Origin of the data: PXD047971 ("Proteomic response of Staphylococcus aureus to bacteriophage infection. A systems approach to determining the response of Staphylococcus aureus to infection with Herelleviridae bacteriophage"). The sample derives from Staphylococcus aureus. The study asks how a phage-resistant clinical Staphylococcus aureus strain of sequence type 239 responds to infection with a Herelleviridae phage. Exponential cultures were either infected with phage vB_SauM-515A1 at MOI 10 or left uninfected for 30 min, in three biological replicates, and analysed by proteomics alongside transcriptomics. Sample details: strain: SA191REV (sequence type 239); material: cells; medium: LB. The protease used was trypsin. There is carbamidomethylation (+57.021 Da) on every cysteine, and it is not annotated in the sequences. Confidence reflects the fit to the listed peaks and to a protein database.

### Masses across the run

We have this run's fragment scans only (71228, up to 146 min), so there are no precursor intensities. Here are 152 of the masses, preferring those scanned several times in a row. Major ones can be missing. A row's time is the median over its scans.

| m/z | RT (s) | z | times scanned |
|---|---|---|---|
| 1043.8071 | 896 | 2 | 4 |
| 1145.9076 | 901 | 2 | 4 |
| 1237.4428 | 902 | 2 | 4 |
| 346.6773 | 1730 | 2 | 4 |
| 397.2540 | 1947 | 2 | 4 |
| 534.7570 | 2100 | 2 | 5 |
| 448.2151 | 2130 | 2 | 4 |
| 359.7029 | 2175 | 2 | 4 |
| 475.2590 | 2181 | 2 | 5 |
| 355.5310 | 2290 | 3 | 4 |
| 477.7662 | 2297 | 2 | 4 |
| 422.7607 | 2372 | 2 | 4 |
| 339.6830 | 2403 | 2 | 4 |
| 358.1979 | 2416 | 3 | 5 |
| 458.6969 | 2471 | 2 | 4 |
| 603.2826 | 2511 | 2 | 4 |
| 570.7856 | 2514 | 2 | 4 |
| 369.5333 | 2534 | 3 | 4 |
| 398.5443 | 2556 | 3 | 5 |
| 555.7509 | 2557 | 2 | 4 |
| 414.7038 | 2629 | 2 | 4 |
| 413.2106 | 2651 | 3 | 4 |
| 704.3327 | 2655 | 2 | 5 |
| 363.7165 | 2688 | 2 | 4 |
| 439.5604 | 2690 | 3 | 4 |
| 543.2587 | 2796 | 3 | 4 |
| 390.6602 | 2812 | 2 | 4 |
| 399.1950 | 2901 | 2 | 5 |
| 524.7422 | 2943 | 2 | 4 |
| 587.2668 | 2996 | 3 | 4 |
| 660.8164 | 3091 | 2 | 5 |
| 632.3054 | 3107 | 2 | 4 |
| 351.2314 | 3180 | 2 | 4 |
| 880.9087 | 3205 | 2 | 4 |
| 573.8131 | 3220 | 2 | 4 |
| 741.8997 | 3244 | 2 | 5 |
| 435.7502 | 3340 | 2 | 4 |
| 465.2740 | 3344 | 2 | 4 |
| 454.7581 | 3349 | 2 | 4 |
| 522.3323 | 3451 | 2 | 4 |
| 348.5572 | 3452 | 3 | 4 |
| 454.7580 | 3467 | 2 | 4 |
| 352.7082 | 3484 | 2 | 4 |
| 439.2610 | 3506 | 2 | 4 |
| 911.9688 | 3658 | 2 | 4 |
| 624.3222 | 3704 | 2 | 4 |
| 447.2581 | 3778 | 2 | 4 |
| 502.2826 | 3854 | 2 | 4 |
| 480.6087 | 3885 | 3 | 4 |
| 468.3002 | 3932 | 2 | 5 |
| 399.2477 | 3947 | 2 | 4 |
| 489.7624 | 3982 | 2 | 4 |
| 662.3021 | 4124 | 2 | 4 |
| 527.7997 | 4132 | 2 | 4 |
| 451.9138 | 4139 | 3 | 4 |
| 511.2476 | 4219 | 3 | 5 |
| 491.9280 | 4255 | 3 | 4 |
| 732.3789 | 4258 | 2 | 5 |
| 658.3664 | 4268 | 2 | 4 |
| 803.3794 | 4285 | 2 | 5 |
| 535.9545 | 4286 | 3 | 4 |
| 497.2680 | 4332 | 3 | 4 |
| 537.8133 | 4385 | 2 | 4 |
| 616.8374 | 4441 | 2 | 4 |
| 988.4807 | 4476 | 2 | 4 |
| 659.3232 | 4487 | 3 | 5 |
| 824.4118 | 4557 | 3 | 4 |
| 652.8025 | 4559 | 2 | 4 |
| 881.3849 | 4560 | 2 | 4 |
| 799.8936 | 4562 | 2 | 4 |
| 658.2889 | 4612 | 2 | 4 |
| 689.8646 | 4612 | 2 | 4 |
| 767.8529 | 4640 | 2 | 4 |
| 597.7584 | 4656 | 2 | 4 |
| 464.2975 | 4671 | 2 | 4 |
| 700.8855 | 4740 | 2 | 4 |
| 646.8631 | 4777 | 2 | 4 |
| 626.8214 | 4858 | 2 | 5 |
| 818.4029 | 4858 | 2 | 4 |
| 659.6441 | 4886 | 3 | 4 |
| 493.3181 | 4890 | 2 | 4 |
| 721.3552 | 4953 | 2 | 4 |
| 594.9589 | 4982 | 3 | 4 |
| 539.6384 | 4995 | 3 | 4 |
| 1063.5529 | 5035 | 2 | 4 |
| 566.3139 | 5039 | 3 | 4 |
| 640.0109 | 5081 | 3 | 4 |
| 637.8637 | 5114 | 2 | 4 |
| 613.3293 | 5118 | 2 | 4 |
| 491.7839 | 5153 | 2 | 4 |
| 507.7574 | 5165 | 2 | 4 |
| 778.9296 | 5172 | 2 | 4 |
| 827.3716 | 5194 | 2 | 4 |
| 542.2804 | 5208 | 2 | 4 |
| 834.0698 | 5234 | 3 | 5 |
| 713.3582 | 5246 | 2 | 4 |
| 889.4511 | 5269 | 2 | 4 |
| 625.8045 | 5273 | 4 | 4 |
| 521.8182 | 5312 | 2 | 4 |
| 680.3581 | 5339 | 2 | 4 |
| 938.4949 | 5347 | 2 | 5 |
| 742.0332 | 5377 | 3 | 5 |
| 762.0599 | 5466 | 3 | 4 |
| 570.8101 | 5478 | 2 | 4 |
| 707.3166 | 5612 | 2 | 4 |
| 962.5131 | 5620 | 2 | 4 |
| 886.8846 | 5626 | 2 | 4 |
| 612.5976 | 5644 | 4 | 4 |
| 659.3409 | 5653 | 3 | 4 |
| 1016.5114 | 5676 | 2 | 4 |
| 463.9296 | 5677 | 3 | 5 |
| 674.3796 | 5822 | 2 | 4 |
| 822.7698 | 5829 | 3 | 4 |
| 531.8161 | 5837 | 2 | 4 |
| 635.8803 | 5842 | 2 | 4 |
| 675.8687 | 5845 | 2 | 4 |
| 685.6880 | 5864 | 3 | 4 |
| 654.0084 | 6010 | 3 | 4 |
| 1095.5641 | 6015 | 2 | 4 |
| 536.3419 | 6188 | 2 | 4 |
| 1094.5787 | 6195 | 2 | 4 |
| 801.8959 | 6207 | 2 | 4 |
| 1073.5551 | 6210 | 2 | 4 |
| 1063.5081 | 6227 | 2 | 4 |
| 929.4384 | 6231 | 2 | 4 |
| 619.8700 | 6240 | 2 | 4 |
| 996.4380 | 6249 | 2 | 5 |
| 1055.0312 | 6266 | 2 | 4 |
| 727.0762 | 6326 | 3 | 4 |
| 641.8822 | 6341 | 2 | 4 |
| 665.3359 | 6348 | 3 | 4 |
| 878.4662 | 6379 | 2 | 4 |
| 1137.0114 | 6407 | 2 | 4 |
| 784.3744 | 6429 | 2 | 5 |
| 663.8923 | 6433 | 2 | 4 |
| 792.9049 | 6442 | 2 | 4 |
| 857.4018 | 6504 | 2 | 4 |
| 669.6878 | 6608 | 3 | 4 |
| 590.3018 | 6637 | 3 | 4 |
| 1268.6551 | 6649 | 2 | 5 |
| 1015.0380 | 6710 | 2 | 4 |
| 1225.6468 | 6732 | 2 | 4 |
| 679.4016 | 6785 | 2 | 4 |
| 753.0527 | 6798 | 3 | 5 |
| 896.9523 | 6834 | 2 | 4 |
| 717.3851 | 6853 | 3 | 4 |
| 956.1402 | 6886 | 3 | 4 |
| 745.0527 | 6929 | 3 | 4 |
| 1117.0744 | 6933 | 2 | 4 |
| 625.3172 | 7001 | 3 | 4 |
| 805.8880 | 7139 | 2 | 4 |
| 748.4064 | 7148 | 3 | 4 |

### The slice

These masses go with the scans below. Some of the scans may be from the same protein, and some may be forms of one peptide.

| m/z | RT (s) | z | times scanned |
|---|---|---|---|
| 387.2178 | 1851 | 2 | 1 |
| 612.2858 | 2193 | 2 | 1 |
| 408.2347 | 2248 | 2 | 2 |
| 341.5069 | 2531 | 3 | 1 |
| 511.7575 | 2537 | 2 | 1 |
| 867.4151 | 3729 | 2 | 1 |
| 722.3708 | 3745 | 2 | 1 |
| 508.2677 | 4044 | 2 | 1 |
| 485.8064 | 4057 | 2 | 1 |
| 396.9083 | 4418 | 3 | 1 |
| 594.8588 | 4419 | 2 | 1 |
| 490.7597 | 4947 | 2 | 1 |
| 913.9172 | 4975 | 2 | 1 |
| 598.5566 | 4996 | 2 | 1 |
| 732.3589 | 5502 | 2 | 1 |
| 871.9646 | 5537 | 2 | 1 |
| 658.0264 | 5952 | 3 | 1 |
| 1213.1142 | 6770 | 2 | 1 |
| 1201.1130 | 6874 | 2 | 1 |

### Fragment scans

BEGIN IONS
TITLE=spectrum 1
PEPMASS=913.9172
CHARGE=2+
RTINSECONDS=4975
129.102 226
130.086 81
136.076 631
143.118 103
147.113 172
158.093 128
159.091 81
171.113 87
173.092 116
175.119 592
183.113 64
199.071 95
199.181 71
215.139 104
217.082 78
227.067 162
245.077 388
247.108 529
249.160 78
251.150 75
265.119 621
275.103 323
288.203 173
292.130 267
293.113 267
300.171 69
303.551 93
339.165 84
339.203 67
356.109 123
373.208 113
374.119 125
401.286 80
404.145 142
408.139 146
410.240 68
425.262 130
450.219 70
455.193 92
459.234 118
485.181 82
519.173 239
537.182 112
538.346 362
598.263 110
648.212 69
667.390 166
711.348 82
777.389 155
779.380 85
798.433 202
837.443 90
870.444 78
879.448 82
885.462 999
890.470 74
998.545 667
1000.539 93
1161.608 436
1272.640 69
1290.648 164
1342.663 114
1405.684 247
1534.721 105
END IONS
Sequence: EYEDEYISMEHILR (very high)
Protein: Chaperone protein ClpB (clpB, Q99VB5)
Interpreted peaks: Y immonium at 136.076, y_1-NH3 at 158.093, y_1 at 175.119, int ED-CO at 217.082, int ED-H2O at 227.067, int ED at 245.077, int HI at 251.150, a_2 at 265.119, b_2-H2O at 275.103, y_2 at 288.203, b_2 at 293.113, int EDE-H2O at 356.109, int EDE at 374.119, y_3 at 401.286, b_3-H2O at 404.145, int YED at 408.139, int SMEH at 485.181, b_4-H2O at 519.173, b_4 at 537.182, y_4 at 538.346, b_5-H2O at 648.212, y_5 at 667.390, y_6 at 798.433, y_7 at 885.462, y_8 at 998.545, y_9 at 1161.608, y_10-H2O at 1272.640, y_10 at 1290.648, y_11 at 1405.684, y_12 at 1534.721

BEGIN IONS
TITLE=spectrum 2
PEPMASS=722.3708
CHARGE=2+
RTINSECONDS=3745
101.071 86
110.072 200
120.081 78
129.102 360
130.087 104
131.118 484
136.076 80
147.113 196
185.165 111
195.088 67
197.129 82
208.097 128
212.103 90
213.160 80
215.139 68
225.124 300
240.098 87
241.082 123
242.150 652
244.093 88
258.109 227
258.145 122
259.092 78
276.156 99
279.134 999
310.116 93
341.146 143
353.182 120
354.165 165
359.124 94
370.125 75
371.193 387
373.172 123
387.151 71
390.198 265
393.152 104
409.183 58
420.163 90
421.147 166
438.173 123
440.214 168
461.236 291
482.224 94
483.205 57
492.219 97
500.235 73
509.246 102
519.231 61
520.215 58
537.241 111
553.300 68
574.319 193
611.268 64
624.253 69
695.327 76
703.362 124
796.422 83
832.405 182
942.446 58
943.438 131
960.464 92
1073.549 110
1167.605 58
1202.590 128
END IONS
Sequence: LQELQEELANEK (very high)
Protein: Chaperone protein ClpB (clpB, Q99VB5)
Interpreted peaks: Q immonium at 101.071, y_1-H2O at 129.102, y_1-NH3 at 130.087, y_1 at 147.113, b_2-NH3 at 225.124, b_2 at 242.150, y_2-H2O at 258.145, y_2 at 276.156, b_3-H2O at 353.182, b_3-NH3 at 354.165, b_3 at 371.193, y_3-NH3 at 373.172, int QEE at 387.151, y_3 at 390.198, y_4 at 461.236, int ELQE at 500.235, y_5 at 574.319, y_6 at 703.362, y_7 at 832.405, y_8-H2O at 942.446, y_8-NH3 at 943.438, y_8 at 960.464, y_9 at 1073.549, y_10 at 1202.590

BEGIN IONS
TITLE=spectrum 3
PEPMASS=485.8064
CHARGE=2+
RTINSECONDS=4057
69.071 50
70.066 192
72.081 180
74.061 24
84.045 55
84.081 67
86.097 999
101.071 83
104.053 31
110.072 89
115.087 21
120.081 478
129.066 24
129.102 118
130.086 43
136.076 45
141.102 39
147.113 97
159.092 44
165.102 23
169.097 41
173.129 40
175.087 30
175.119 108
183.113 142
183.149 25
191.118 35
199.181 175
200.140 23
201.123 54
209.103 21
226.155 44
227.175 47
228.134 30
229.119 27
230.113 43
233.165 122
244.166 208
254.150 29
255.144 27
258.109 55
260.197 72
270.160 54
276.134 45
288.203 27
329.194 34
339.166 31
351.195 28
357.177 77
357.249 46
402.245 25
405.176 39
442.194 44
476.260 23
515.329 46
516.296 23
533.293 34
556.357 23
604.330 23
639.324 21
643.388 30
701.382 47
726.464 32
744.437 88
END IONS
Sequence: ILTQLNIR (very high)
Protein: Chaperone protein ClpB (clpB, Q99VB5)
Interpreted peaks: T immonium at 74.061, Q-NH3 immonium at 84.045, L/I immonium at 86.097, Q immonium at 101.071, y_1 at 175.119, a_2 at 199.181, b_2 at 227.175, y_2 at 288.203, y_3 at 402.245, y_4 at 515.329, y_5 at 643.388, y_6 at 744.437

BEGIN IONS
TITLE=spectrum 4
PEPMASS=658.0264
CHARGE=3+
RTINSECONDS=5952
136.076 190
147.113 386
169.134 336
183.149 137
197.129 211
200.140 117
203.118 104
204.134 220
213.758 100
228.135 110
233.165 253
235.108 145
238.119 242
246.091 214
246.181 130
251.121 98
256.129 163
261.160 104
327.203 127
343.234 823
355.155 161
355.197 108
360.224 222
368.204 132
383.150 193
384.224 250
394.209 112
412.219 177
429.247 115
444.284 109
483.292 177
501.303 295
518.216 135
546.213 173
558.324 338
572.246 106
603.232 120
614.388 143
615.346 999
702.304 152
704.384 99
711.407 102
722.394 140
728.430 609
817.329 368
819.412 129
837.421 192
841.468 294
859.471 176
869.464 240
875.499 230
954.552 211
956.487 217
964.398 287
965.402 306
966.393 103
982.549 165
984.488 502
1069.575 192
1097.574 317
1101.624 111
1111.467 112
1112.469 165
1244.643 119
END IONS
Sequence: DPNRPIGSFLFLGPTGVGK (very high)
Protein: Chaperone protein ClpB (clpB, Q99VB5)
Interpreted peaks: y_1 at 147.113, y_2 at 204.134, int GPT-H2O at 238.119, int GPT at 256.129, int PIGS at 355.197, y_4 at 360.224, int PNR at 368.204, int PTGVG at 412.219, y_9-H2O^2 at 429.247, y_6 at 558.324, y_7 at 615.346, y_8-NH3 at 711.407, y_8 at 728.430, b_8-H2O at 819.412, b_8 at 837.421, y_9 at 875.499, b_9 at 984.488, a_10 at 1069.575, b_10 at 1097.574, b_11 at 1244.643

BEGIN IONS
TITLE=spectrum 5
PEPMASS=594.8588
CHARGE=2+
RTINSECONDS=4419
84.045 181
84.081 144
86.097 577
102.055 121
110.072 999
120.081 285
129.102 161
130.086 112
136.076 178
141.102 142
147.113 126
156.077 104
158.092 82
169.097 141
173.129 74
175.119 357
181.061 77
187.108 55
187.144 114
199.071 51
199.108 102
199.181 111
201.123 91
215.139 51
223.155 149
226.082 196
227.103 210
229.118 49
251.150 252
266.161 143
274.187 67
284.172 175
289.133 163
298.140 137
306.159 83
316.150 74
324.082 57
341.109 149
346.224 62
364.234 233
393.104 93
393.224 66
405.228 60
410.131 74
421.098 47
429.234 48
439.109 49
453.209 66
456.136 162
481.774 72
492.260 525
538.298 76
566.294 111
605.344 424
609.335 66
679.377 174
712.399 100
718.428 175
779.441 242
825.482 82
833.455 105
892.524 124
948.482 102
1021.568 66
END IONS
Sequence: LLHLSDILHK (very high)
Protein: Chaperone protein ClpB (clpB, Q99VB5)
Interpreted peaks: K-NH3 immonium at 84.081, L/I immonium at 86.097, H immonium at 110.072, y_1-H2O at 129.102, y_1-NH3 at 130.086, y_1 at 147.113, a_2 at 199.181, y_2-H2O at 266.161, y_2 at 284.172, int LSD at 316.150, b_3-H2O at 346.224, b_3 at 364.234, int LSDI at 429.234, int HLSD at 453.209, y_8^2 at 481.774, b_6 at 679.377, y_6 at 712.399, y_7 at 825.482
Probably co-isolated: APEIGLATVYR, 2+, precursor 595.33. Ions: b_2 at 169.097, y_1 at 175.119, b_3 at 298.140, y_4 at 538.298, y_5 at 609.335, y_7 at 779.441, y_8 at 892.524, y_9 at 1021.568

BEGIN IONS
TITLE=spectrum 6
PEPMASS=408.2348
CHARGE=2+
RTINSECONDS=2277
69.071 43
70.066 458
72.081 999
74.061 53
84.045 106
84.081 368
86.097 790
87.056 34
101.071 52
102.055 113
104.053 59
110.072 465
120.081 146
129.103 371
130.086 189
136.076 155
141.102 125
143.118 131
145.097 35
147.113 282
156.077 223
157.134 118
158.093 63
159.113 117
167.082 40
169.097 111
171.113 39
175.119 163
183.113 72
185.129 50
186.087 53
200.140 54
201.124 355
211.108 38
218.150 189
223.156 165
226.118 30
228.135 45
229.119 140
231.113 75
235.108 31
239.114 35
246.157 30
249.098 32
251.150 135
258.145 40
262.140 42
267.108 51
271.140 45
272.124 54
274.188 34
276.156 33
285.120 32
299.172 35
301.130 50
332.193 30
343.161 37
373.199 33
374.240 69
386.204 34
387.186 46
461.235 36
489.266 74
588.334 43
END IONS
Sequence: IANLQEK (very low)
Protein: Chaperone protein ClpB (clpB, Q99VB5), if the peptide is right
Interpreted peaks: E-H2O immonium at 84.045, K-NH3 immonium at 84.081, L/I immonium at 86.097, N immonium at 87.056, Q immonium at 101.071, E immonium at 102.055, y_1-H2O at 129.103, y_1-NH3 at 130.086, y_1 at 147.113, a_2 at 157.134, b_2 at 185.129, y_2-H2O at 258.145, y_2 at 276.156, b_3 at 299.172, y_3-H2O at 386.204, y_3-NH3 at 387.186

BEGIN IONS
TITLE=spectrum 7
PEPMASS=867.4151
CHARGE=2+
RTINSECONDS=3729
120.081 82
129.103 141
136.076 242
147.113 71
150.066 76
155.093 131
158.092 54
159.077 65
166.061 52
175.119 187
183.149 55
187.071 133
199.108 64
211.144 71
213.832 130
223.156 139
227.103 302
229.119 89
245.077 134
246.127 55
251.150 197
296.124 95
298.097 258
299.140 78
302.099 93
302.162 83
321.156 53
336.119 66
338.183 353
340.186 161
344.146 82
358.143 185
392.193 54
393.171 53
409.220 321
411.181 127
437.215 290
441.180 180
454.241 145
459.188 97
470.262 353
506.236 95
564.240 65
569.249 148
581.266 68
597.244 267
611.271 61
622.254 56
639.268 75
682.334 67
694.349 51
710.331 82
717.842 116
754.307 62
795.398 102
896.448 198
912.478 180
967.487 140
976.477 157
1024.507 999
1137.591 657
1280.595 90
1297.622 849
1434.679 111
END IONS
Sequence: GELHCIGATTLNEYR (very high)
Protein: Chaperone protein ClpB (clpB, Q99VB5)
Interpreted peaks: Y immonium at 136.076, y_1-NH3 at 158.092, a_2 at 159.077, y_1 at 175.119, b_2 at 187.071, int LH-CO at 223.156, int LH at 251.150, int HC at 298.097, y_2-NH3 at 321.156, y_2 at 338.183, a_4 at 409.220, int LHC at 411.181, b_4 at 437.215, y_4-NH3 at 564.240, a_5 at 569.249, y_4 at 581.266, b_5 at 597.244, a_6 at 682.334, y_5 at 694.349, b_6 at 710.331, y_12^2 at 717.842, y_6 at 795.398, y_7 at 896.448, y_8 at 967.487, y_9 at 1024.507, y_10 at 1137.591, y_11-NH3 at 1280.595, y_11 at 1297.622, y_12 at 1434.679

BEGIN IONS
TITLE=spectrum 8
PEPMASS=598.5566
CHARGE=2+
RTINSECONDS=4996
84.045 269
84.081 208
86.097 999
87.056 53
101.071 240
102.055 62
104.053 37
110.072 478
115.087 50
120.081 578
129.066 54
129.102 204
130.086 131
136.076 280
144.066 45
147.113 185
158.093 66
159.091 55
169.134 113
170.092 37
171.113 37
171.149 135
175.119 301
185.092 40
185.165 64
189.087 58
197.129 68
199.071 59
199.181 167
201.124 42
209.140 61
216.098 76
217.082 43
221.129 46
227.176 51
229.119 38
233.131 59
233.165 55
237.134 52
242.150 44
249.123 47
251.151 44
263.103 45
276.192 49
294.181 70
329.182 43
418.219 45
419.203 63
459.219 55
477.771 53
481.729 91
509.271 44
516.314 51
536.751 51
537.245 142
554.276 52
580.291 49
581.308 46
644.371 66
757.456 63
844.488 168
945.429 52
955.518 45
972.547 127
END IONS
Sequence: no confident match

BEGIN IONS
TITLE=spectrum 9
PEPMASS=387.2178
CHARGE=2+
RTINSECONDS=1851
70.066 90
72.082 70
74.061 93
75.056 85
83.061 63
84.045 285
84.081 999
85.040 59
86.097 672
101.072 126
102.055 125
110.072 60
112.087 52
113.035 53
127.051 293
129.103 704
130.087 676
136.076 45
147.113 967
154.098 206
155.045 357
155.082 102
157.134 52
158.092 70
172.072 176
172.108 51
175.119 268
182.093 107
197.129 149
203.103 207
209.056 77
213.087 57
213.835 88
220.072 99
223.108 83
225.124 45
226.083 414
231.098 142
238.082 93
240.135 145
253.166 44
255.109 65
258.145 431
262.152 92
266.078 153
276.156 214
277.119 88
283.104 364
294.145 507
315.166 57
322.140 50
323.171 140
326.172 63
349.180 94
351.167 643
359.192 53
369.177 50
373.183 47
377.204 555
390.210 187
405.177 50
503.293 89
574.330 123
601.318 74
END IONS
Sequence: QAALQSR (high)
Protein: Chaperone protein ClpB (clpB, Q99VB5)
Interpreted peaks: Q-NH3 immonium at 84.045, L/I immonium at 86.097, a_1 at 101.072, R-NH3 immonium at 112.087, y_1-NH3 at 158.092, a_2 at 172.108, y_1 at 175.119, b_2-H2O at 182.093, y_2 at 262.152, y_3-NH3 at 373.183, y_3 at 390.210, y_4 at 503.293, y_5 at 574.330

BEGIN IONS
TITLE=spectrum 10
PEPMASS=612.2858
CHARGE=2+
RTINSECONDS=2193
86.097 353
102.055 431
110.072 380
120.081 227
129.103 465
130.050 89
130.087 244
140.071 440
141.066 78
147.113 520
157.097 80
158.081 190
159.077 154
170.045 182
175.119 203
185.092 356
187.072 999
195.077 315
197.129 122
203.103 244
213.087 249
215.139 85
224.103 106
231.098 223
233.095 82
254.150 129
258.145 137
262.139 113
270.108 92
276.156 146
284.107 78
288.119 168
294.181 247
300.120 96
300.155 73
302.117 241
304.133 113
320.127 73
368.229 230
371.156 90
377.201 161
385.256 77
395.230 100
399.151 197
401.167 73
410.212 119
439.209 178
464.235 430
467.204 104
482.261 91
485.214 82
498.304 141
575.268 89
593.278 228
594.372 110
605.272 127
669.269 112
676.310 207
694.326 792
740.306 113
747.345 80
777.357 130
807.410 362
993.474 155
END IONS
Sequence: ETGEITESTEK (very high)
Protein: Chaperone protein ClpB (clpB, Q99VB5)
Interpreted peaks: L/I immonium at 86.097, a_1 at 102.055, y_1-H2O at 129.103, y_1-NH3 at 130.087, int TG-H2O at 141.066, y_1 at 147.113, int TG at 159.077, int GE at 187.072, int IT-H2O at 197.129, a_2 at 203.103, b_2-H2O at 213.087, int IT at 215.139, b_2 at 231.098, y_2-H2O at 258.145, b_3-H2O at 270.108, y_2 at 276.156, b_3 at 288.119, int GEI at 300.155, y_3 at 377.201, b_4-H2O at 399.151, y_4 at 464.235, y_5-H2O at 575.268, y_5 at 593.278, y_6-H2O at 676.310, y_6 at 694.326, y_7 at 807.410, y_9 at 993.474

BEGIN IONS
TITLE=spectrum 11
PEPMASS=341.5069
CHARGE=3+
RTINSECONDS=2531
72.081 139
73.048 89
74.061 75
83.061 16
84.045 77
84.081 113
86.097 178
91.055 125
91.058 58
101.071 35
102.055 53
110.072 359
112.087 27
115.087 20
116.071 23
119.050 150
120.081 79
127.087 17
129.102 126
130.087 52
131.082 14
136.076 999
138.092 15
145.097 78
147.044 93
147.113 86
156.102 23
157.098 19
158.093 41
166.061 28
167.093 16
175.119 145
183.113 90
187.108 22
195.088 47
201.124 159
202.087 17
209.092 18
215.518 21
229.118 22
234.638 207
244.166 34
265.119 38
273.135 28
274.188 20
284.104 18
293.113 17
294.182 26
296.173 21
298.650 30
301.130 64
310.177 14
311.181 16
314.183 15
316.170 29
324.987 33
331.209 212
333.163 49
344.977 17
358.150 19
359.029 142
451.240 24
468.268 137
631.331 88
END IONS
Sequence: YEVYHGVR (very high)
Protein: Chaperone protein ClpB (clpB, Q99VB5)
Interpreted peaks: V immonium at 72.081, E-H2O immonium at 84.045, E immonium at 102.055, H immonium at 110.072, R-NH3 immonium at 112.087, int GV-CO at 129.102, Y immonium at 136.076, int GV at 157.098, y_1-NH3 at 158.093, int HG-CO at 167.093, y_1 at 175.119, int HG at 195.088, int EV-CO at 201.124, int EV at 229.118, y_4^2 at 234.638, a_2 at 265.119, int YH-CO at 273.135, y_2 at 274.188, b_2 at 293.113, int YH at 301.130, y_3-NH3 at 314.183, y_5^2 at 316.170, y_3 at 331.209, int YHG at 358.150, y_4-NH3 at 451.240, y_4 at 468.268, y_5 at 631.331

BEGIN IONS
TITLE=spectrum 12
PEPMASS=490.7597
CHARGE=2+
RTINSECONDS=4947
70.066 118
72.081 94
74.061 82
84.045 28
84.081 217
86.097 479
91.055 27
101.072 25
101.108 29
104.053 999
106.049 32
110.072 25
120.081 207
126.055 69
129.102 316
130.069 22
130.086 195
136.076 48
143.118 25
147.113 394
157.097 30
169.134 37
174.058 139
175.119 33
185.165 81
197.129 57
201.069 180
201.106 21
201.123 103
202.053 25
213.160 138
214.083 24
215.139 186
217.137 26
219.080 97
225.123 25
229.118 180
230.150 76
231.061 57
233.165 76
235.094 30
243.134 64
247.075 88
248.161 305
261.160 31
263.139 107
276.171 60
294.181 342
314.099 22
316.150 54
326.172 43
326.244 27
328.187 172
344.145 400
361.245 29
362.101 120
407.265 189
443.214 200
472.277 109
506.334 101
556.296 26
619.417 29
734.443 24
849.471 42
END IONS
Sequence: MDDIVLFK (very high)
Protein: Chaperone protein ClpB (clpB, Q99VB5)
Interpreted peaks: V immonium at 72.081, K-NH3 immonium at 84.081, L/I immonium at 86.097, K immonium at 101.108, M immonium at 104.053, F immonium at 120.081, y_1-H2O at 129.102, y_1-NH3 at 130.086, y_1 at 147.113, int IV-CO at 185.165, int DI-CO at 201.123, int IV at 213.160, a_2 at 219.080, int DI at 229.118, int DD at 231.061, int LF-CO at 233.165, b_2 at 247.075, int LF at 261.160, y_2-H2O at 276.171, y_2 at 294.181, int IVL at 326.244, int DIV at 328.187, int DDI at 344.145, b_3 at 362.101, y_3 at 407.265, int DDIV at 443.214, y_4 at 506.334, y_5 at 619.417, y_6 at 734.443, y_7 at 849.471

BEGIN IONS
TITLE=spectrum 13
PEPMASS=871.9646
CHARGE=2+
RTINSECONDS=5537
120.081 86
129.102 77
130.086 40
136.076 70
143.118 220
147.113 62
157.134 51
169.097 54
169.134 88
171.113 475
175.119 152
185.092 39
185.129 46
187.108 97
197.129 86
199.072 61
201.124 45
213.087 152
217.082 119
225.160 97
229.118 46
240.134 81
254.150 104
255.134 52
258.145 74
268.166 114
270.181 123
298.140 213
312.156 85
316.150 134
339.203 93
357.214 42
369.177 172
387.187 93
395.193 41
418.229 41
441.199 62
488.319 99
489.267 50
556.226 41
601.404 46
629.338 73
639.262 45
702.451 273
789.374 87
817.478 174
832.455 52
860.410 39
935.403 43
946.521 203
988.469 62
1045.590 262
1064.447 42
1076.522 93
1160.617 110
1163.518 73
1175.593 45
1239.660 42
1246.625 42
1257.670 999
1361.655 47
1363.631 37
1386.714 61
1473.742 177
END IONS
Sequence: VAVSEPDVEDTISILR (very high)
Protein: Chaperone protein ClpB (clpB, Q99VB5)
Interpreted peaks: a_2 at 143.118, int VS-H2O at 169.097, b_2 at 171.113, y_1 at 175.119, int PD-CO at 185.092, int VS at 187.108, int SE-H2O at 199.072, int IS at 201.124, int PD at 213.087, int SE at 217.082, int VE at 229.118, int AVS-H2O at 240.134, int AVS at 258.145, b_3 at 270.181, int VSE-H2O at 298.140, int PDV at 312.156, int VSE at 316.150, b_4-H2O at 339.203, b_4 at 357.214, int AVSE at 387.187, int EPDV at 441.199, y_4 at 488.319, int PDVED at 556.226, y_5 at 601.404, y_11^2 at 629.338, y_6 at 702.451, y_7 at 817.478, y_8 at 946.521, y_9 at 1045.590, y_10 at 1160.617, y_11-H2O at 1239.660, y_11 at 1257.670, y_12 at 1386.714, y_13 at 1473.742
Probably co-isolated: AIEEEFGVTAAAPVAVAGAAGGADAAAEK, 3+, precursor 872.10. Ions: y_1 at 147.113, b_2 at 185.129, y_4 at 418.229, y_5 at 489.267, y_9 at 789.374, y_10 at 860.410, y_12 at 988.469

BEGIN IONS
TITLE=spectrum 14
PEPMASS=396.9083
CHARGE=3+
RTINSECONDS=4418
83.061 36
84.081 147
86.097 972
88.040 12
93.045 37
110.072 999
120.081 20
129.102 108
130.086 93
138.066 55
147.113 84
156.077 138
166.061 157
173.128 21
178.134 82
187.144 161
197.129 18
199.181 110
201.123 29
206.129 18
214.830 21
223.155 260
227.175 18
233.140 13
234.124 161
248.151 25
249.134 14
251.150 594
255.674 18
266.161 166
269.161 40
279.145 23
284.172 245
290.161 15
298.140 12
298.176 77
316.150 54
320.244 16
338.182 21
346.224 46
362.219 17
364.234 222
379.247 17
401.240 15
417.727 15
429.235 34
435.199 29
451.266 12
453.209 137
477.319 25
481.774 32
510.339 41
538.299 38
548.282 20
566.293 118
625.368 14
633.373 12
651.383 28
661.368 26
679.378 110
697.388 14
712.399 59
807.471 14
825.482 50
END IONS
The same neutral mass as scan 5, at another charge and at about the same time. Recurring here: scan 5's b_3, b_6, y_1, y_2, y_6, y_7 and y_8^2.
Sequence: LLHLSDILHK (very high)
Protein: Chaperone protein ClpB (clpB, Q99VB5)
Interpreted peaks: K-NH3 immonium at 84.081, L/I immonium at 86.097, D immonium at 88.040, H immonium at 110.072, y_1-H2O at 129.102, y_1-NH3 at 130.086, y_1 at 147.113, int LS-CO at 173.128, a_2 at 199.181, int LS at 201.123, int LH-CO at 223.155, b_2 at 227.175, int LH at 251.150, y_4^2 at 255.674, y_2-H2O at 266.161, y_2 at 284.172, int LSD-H2O at 298.140, int LSD at 316.150, int HLS at 338.182, b_3-H2O at 346.224, b_3 at 364.234, y_3-H2O at 379.247, int LSDI at 429.235, int LHLS at 451.266, int HLSD at 453.209, b_4 at 477.319, y_8^2 at 481.774, y_4 at 510.339, y_5 at 625.368, a_6 at 651.383, b_6-H2O at 661.368, b_6 at 679.378, y_6 at 712.399, y_7-H2O at 807.471, y_7 at 825.482

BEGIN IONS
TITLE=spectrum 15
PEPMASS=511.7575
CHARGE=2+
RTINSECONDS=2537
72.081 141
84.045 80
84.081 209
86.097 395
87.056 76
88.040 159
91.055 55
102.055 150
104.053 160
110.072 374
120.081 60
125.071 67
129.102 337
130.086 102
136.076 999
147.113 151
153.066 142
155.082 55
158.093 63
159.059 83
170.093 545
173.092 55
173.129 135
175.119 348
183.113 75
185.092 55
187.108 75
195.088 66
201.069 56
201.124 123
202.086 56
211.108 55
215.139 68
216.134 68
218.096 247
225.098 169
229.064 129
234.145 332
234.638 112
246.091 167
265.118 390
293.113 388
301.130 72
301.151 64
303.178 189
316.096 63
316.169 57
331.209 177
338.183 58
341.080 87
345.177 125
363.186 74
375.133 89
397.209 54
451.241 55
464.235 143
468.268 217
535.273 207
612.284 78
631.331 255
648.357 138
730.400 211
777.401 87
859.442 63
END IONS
Same neutral mass as scan 11, in a different charge state and at about the same time. Recurring here: that scan's b_2, y_1, y_3, y_4, y_4^2, y_5 and y_5^2.
Sequence: YEVYHGVR (very high)
Protein: Chaperone protein ClpB (clpB, Q99VB5)
Interpreted peaks: V immonium at 72.081, E-H2O immonium at 84.045, E immonium at 102.055, H immonium at 110.072, Y immonium at 136.076, y_1-NH3 at 158.093, y_1 at 175.119, y_4^2 at 234.638, a_2 at 265.118, b_2 at 293.113, y_5^2 at 316.169, y_3 at 331.209, y_4-NH3 at 451.241, y_4 at 468.268, y_5 at 631.331, y_6 at 730.400, y_7 at 859.442

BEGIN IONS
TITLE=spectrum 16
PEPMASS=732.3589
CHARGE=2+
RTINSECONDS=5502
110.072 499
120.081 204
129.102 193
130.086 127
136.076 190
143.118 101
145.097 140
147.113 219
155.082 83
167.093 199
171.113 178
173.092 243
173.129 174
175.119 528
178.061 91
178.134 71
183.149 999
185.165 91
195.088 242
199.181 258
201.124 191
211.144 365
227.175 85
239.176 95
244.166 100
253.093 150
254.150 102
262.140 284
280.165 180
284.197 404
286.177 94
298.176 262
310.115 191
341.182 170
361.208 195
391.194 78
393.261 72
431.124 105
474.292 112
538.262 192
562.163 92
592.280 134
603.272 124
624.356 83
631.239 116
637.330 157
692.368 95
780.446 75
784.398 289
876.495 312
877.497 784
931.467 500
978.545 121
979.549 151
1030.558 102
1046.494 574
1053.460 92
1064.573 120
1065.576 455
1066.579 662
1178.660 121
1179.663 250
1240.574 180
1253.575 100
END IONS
Sequence: PLSIDDMSMIVDK (very high)
Protein: Chaperone protein ClpB (clpB, Q99VB5)
Interpreted peaks: y_1-H2O at 129.102, y_1-NH3 at 130.086, y_1 at 147.113, a_2 at 183.149, b_2 at 211.144, y_2 at 262.140, b_3-H2O at 280.165, b_3 at 298.176, y_3 at 361.208, y_4 at 474.292, y_6 at 692.368, y_9 at 1053.460, y_11 at 1253.575

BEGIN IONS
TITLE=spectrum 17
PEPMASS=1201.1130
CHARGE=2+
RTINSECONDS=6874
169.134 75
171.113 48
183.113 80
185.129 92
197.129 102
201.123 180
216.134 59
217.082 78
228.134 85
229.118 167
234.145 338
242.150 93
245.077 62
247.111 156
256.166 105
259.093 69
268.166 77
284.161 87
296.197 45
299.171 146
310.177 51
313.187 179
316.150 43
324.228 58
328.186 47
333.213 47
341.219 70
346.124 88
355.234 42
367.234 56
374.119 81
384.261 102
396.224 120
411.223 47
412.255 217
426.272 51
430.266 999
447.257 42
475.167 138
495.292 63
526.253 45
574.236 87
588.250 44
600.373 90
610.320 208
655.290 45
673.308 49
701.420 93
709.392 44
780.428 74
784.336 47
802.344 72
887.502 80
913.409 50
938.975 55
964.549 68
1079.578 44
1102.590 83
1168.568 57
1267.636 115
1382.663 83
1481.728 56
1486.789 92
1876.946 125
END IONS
Sequence: EVVTDEEIGDIVSQWTGIPVSK (very high)
Protein: Chaperone protein ClpB (clpB, Q99VB5)
Interpreted peaks: int PV-CO at 169.134, int IG at 171.113, int PV at 197.129, a_2 at 201.123, y_2-H2O at 216.134, int TD at 217.082, b_2 at 229.118, y_2 at 234.145, int DE at 245.077, int EE at 259.093, int GIP at 268.166, int PVS at 284.161, b_3-H2O at 310.177, int VTD at 316.150, b_3 at 328.186, y_3 at 333.213, int TDE at 346.124, int GIPV at 367.234, int DEE at 374.119, b_4-H2O at 411.223, y_4-H2O at 412.255, y_4 at 430.266, int TDEE at 475.167, b_5-H2O at 526.253, y_6 at 600.373, b_6-H2O at 655.290, b_6 at 673.308, y_7 at 701.420, b_7-H2O at 784.336, b_7 at 802.344, y_8 at 887.502, y_10 at 1102.590, y_14 at 1486.789
Probably co-isolated: AIAVGIPGIQVDGMDALAVYQATK, 2+, precursor 1201.14. Ions: b_2 at 185.129, b_3 at 256.166, b_4 at 355.234, y_4 at 447.257, y_5 at 610.320, y_6 at 709.392, y_7 at 780.428, y_9 at 964.549, y_10 at 1079.578, y_12 at 1267.636, y_13 at 1382.663, y_14 at 1481.728, y_18 at 1876.946

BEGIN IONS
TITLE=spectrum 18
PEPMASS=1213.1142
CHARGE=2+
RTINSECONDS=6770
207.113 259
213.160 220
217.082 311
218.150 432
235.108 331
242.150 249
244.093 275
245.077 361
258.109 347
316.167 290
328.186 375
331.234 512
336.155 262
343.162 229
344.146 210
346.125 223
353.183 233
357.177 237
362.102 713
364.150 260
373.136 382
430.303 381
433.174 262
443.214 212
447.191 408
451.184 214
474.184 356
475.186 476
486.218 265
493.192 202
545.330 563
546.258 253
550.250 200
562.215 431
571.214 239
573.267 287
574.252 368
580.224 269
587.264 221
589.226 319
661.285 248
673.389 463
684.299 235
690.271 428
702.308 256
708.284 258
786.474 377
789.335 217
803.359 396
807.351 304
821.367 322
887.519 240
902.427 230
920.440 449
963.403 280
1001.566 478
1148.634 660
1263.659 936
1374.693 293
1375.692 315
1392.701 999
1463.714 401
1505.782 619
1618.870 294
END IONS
Sequence: VSFTDEQLIENFNTLQDVLAK as its M+1 isotope (high)
Protein: Large ribosomal subunit protein uL1 (rplA, P66091)
Interpreted peaks: y_2 at 218.150, b_3-H2O at 316.167, int DVL at 328.186, y_3 at 331.234, int SFT at 336.155, int QDV at 343.162, int TDE at 346.125, int IEN at 357.177, int FTD at 364.150, int DEQ at 373.136, y_4 at 430.303, int SFTD at 451.184, int TDEQ at 474.184, int DEQL at 486.218, int FTDE at 493.192, y_5 at 545.330, b_5 at 550.250, b_6-H2O at 661.285, y_6 at 673.389, y_7 at 786.474, b_7-H2O at 789.335, b_7 at 807.351, y_8 at 887.519, b_8-H2O at 902.427, b_8 at 920.440, y_9 at 1001.566, y_10 at 1148.634, y_12-NH3 at 1374.693, y_12-NH3 iso1 at 1375.692

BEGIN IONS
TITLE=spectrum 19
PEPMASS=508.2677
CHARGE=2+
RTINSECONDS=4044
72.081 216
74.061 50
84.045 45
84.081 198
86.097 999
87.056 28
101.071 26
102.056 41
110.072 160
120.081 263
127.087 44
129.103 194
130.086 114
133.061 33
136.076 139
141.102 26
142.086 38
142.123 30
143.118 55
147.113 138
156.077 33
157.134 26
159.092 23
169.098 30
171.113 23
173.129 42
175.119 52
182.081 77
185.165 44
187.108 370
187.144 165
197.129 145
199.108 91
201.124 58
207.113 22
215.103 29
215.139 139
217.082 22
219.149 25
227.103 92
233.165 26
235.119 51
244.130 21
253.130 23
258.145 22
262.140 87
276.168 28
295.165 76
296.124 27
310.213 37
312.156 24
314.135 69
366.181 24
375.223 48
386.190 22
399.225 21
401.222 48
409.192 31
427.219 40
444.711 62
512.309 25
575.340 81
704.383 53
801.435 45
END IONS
Sequence: DVPESLLDK (very high)
Protein: Chaperone protein ClpB (clpB, Q99VB5)
Interpreted peaks: V immonium at 72.081, E-H2O immonium at 84.045, K-NH3 immonium at 84.081, L/I immonium at 86.097, E immonium at 102.056, y_1-H2O at 129.103, y_1-NH3 at 130.086, y_1 at 147.113, int SL-CO at 173.129, a_2 at 187.108, int VP at 197.129, int PE-CO at 199.108, int SL at 201.124, b_2 at 215.103, int ES at 217.082, int PE at 227.103, y_2-H2O at 244.130, y_2 at 262.140, int PES-H2O at 296.124, b_3 at 312.156, int PES at 314.135, y_3 at 375.223, y_7^2 at 401.222, int PESL at 427.219, y_5 at 575.340, y_6 at 704.383, y_7 at 801.435

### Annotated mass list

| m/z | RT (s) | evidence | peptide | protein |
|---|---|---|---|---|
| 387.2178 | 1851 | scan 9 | QAALQSR | clpB |
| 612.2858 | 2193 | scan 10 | ETGEITESTEK | clpB |
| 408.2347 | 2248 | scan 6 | IANLQEK (only a guess) | clpB, if the peptide is right |
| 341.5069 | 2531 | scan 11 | YEVYHGVR | clpB |
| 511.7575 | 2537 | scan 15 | YEVYHGVR | clpB |
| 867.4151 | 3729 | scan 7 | GELHCIGATTLNEYR | clpB |
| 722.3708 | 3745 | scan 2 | LQELQEELANEK | clpB |
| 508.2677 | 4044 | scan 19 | DVPESLLDK | clpB |
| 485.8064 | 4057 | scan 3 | ILTQLNIR | clpB |
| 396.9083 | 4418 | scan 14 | LLHLSDILHK | clpB |
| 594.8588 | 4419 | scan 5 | LLHLSDILHK | clpB |
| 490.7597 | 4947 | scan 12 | MDDIVLFK | clpB |
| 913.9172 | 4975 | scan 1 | EYEDEYISMEHILR | clpB |
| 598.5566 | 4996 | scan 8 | unknown | - |
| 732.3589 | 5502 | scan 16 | PLSIDDMSMIVDK | clpB |
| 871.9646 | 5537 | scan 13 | VAVSEPDVEDTISILR | clpB |
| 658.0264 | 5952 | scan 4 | DPNRPIGSFLFLGPTGVGK | clpB |
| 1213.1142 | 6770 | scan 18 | VSFTDEQLIENFNTLQDVLAK as its M+1 isotope | rplA |
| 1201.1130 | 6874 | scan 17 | EVVTDEEIGDIVSQWTGIPVSK | clpB |

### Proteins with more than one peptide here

- Scans 1, 2, 3, 4, 5, 7, 9, 10, 11, 12, 13, 14, 15, 16, 17 and 19: 14 peptides of Chaperone protein ClpB (clpB, Q99VB5). These scans cover residues 102-115, 226-234, 305-319, 335-350, 356-363, 440-451, 454-460, 533-554, 563-572, 597-615, 735-745 and 763-791 of its 869 residues. Scan 6 may belong here too.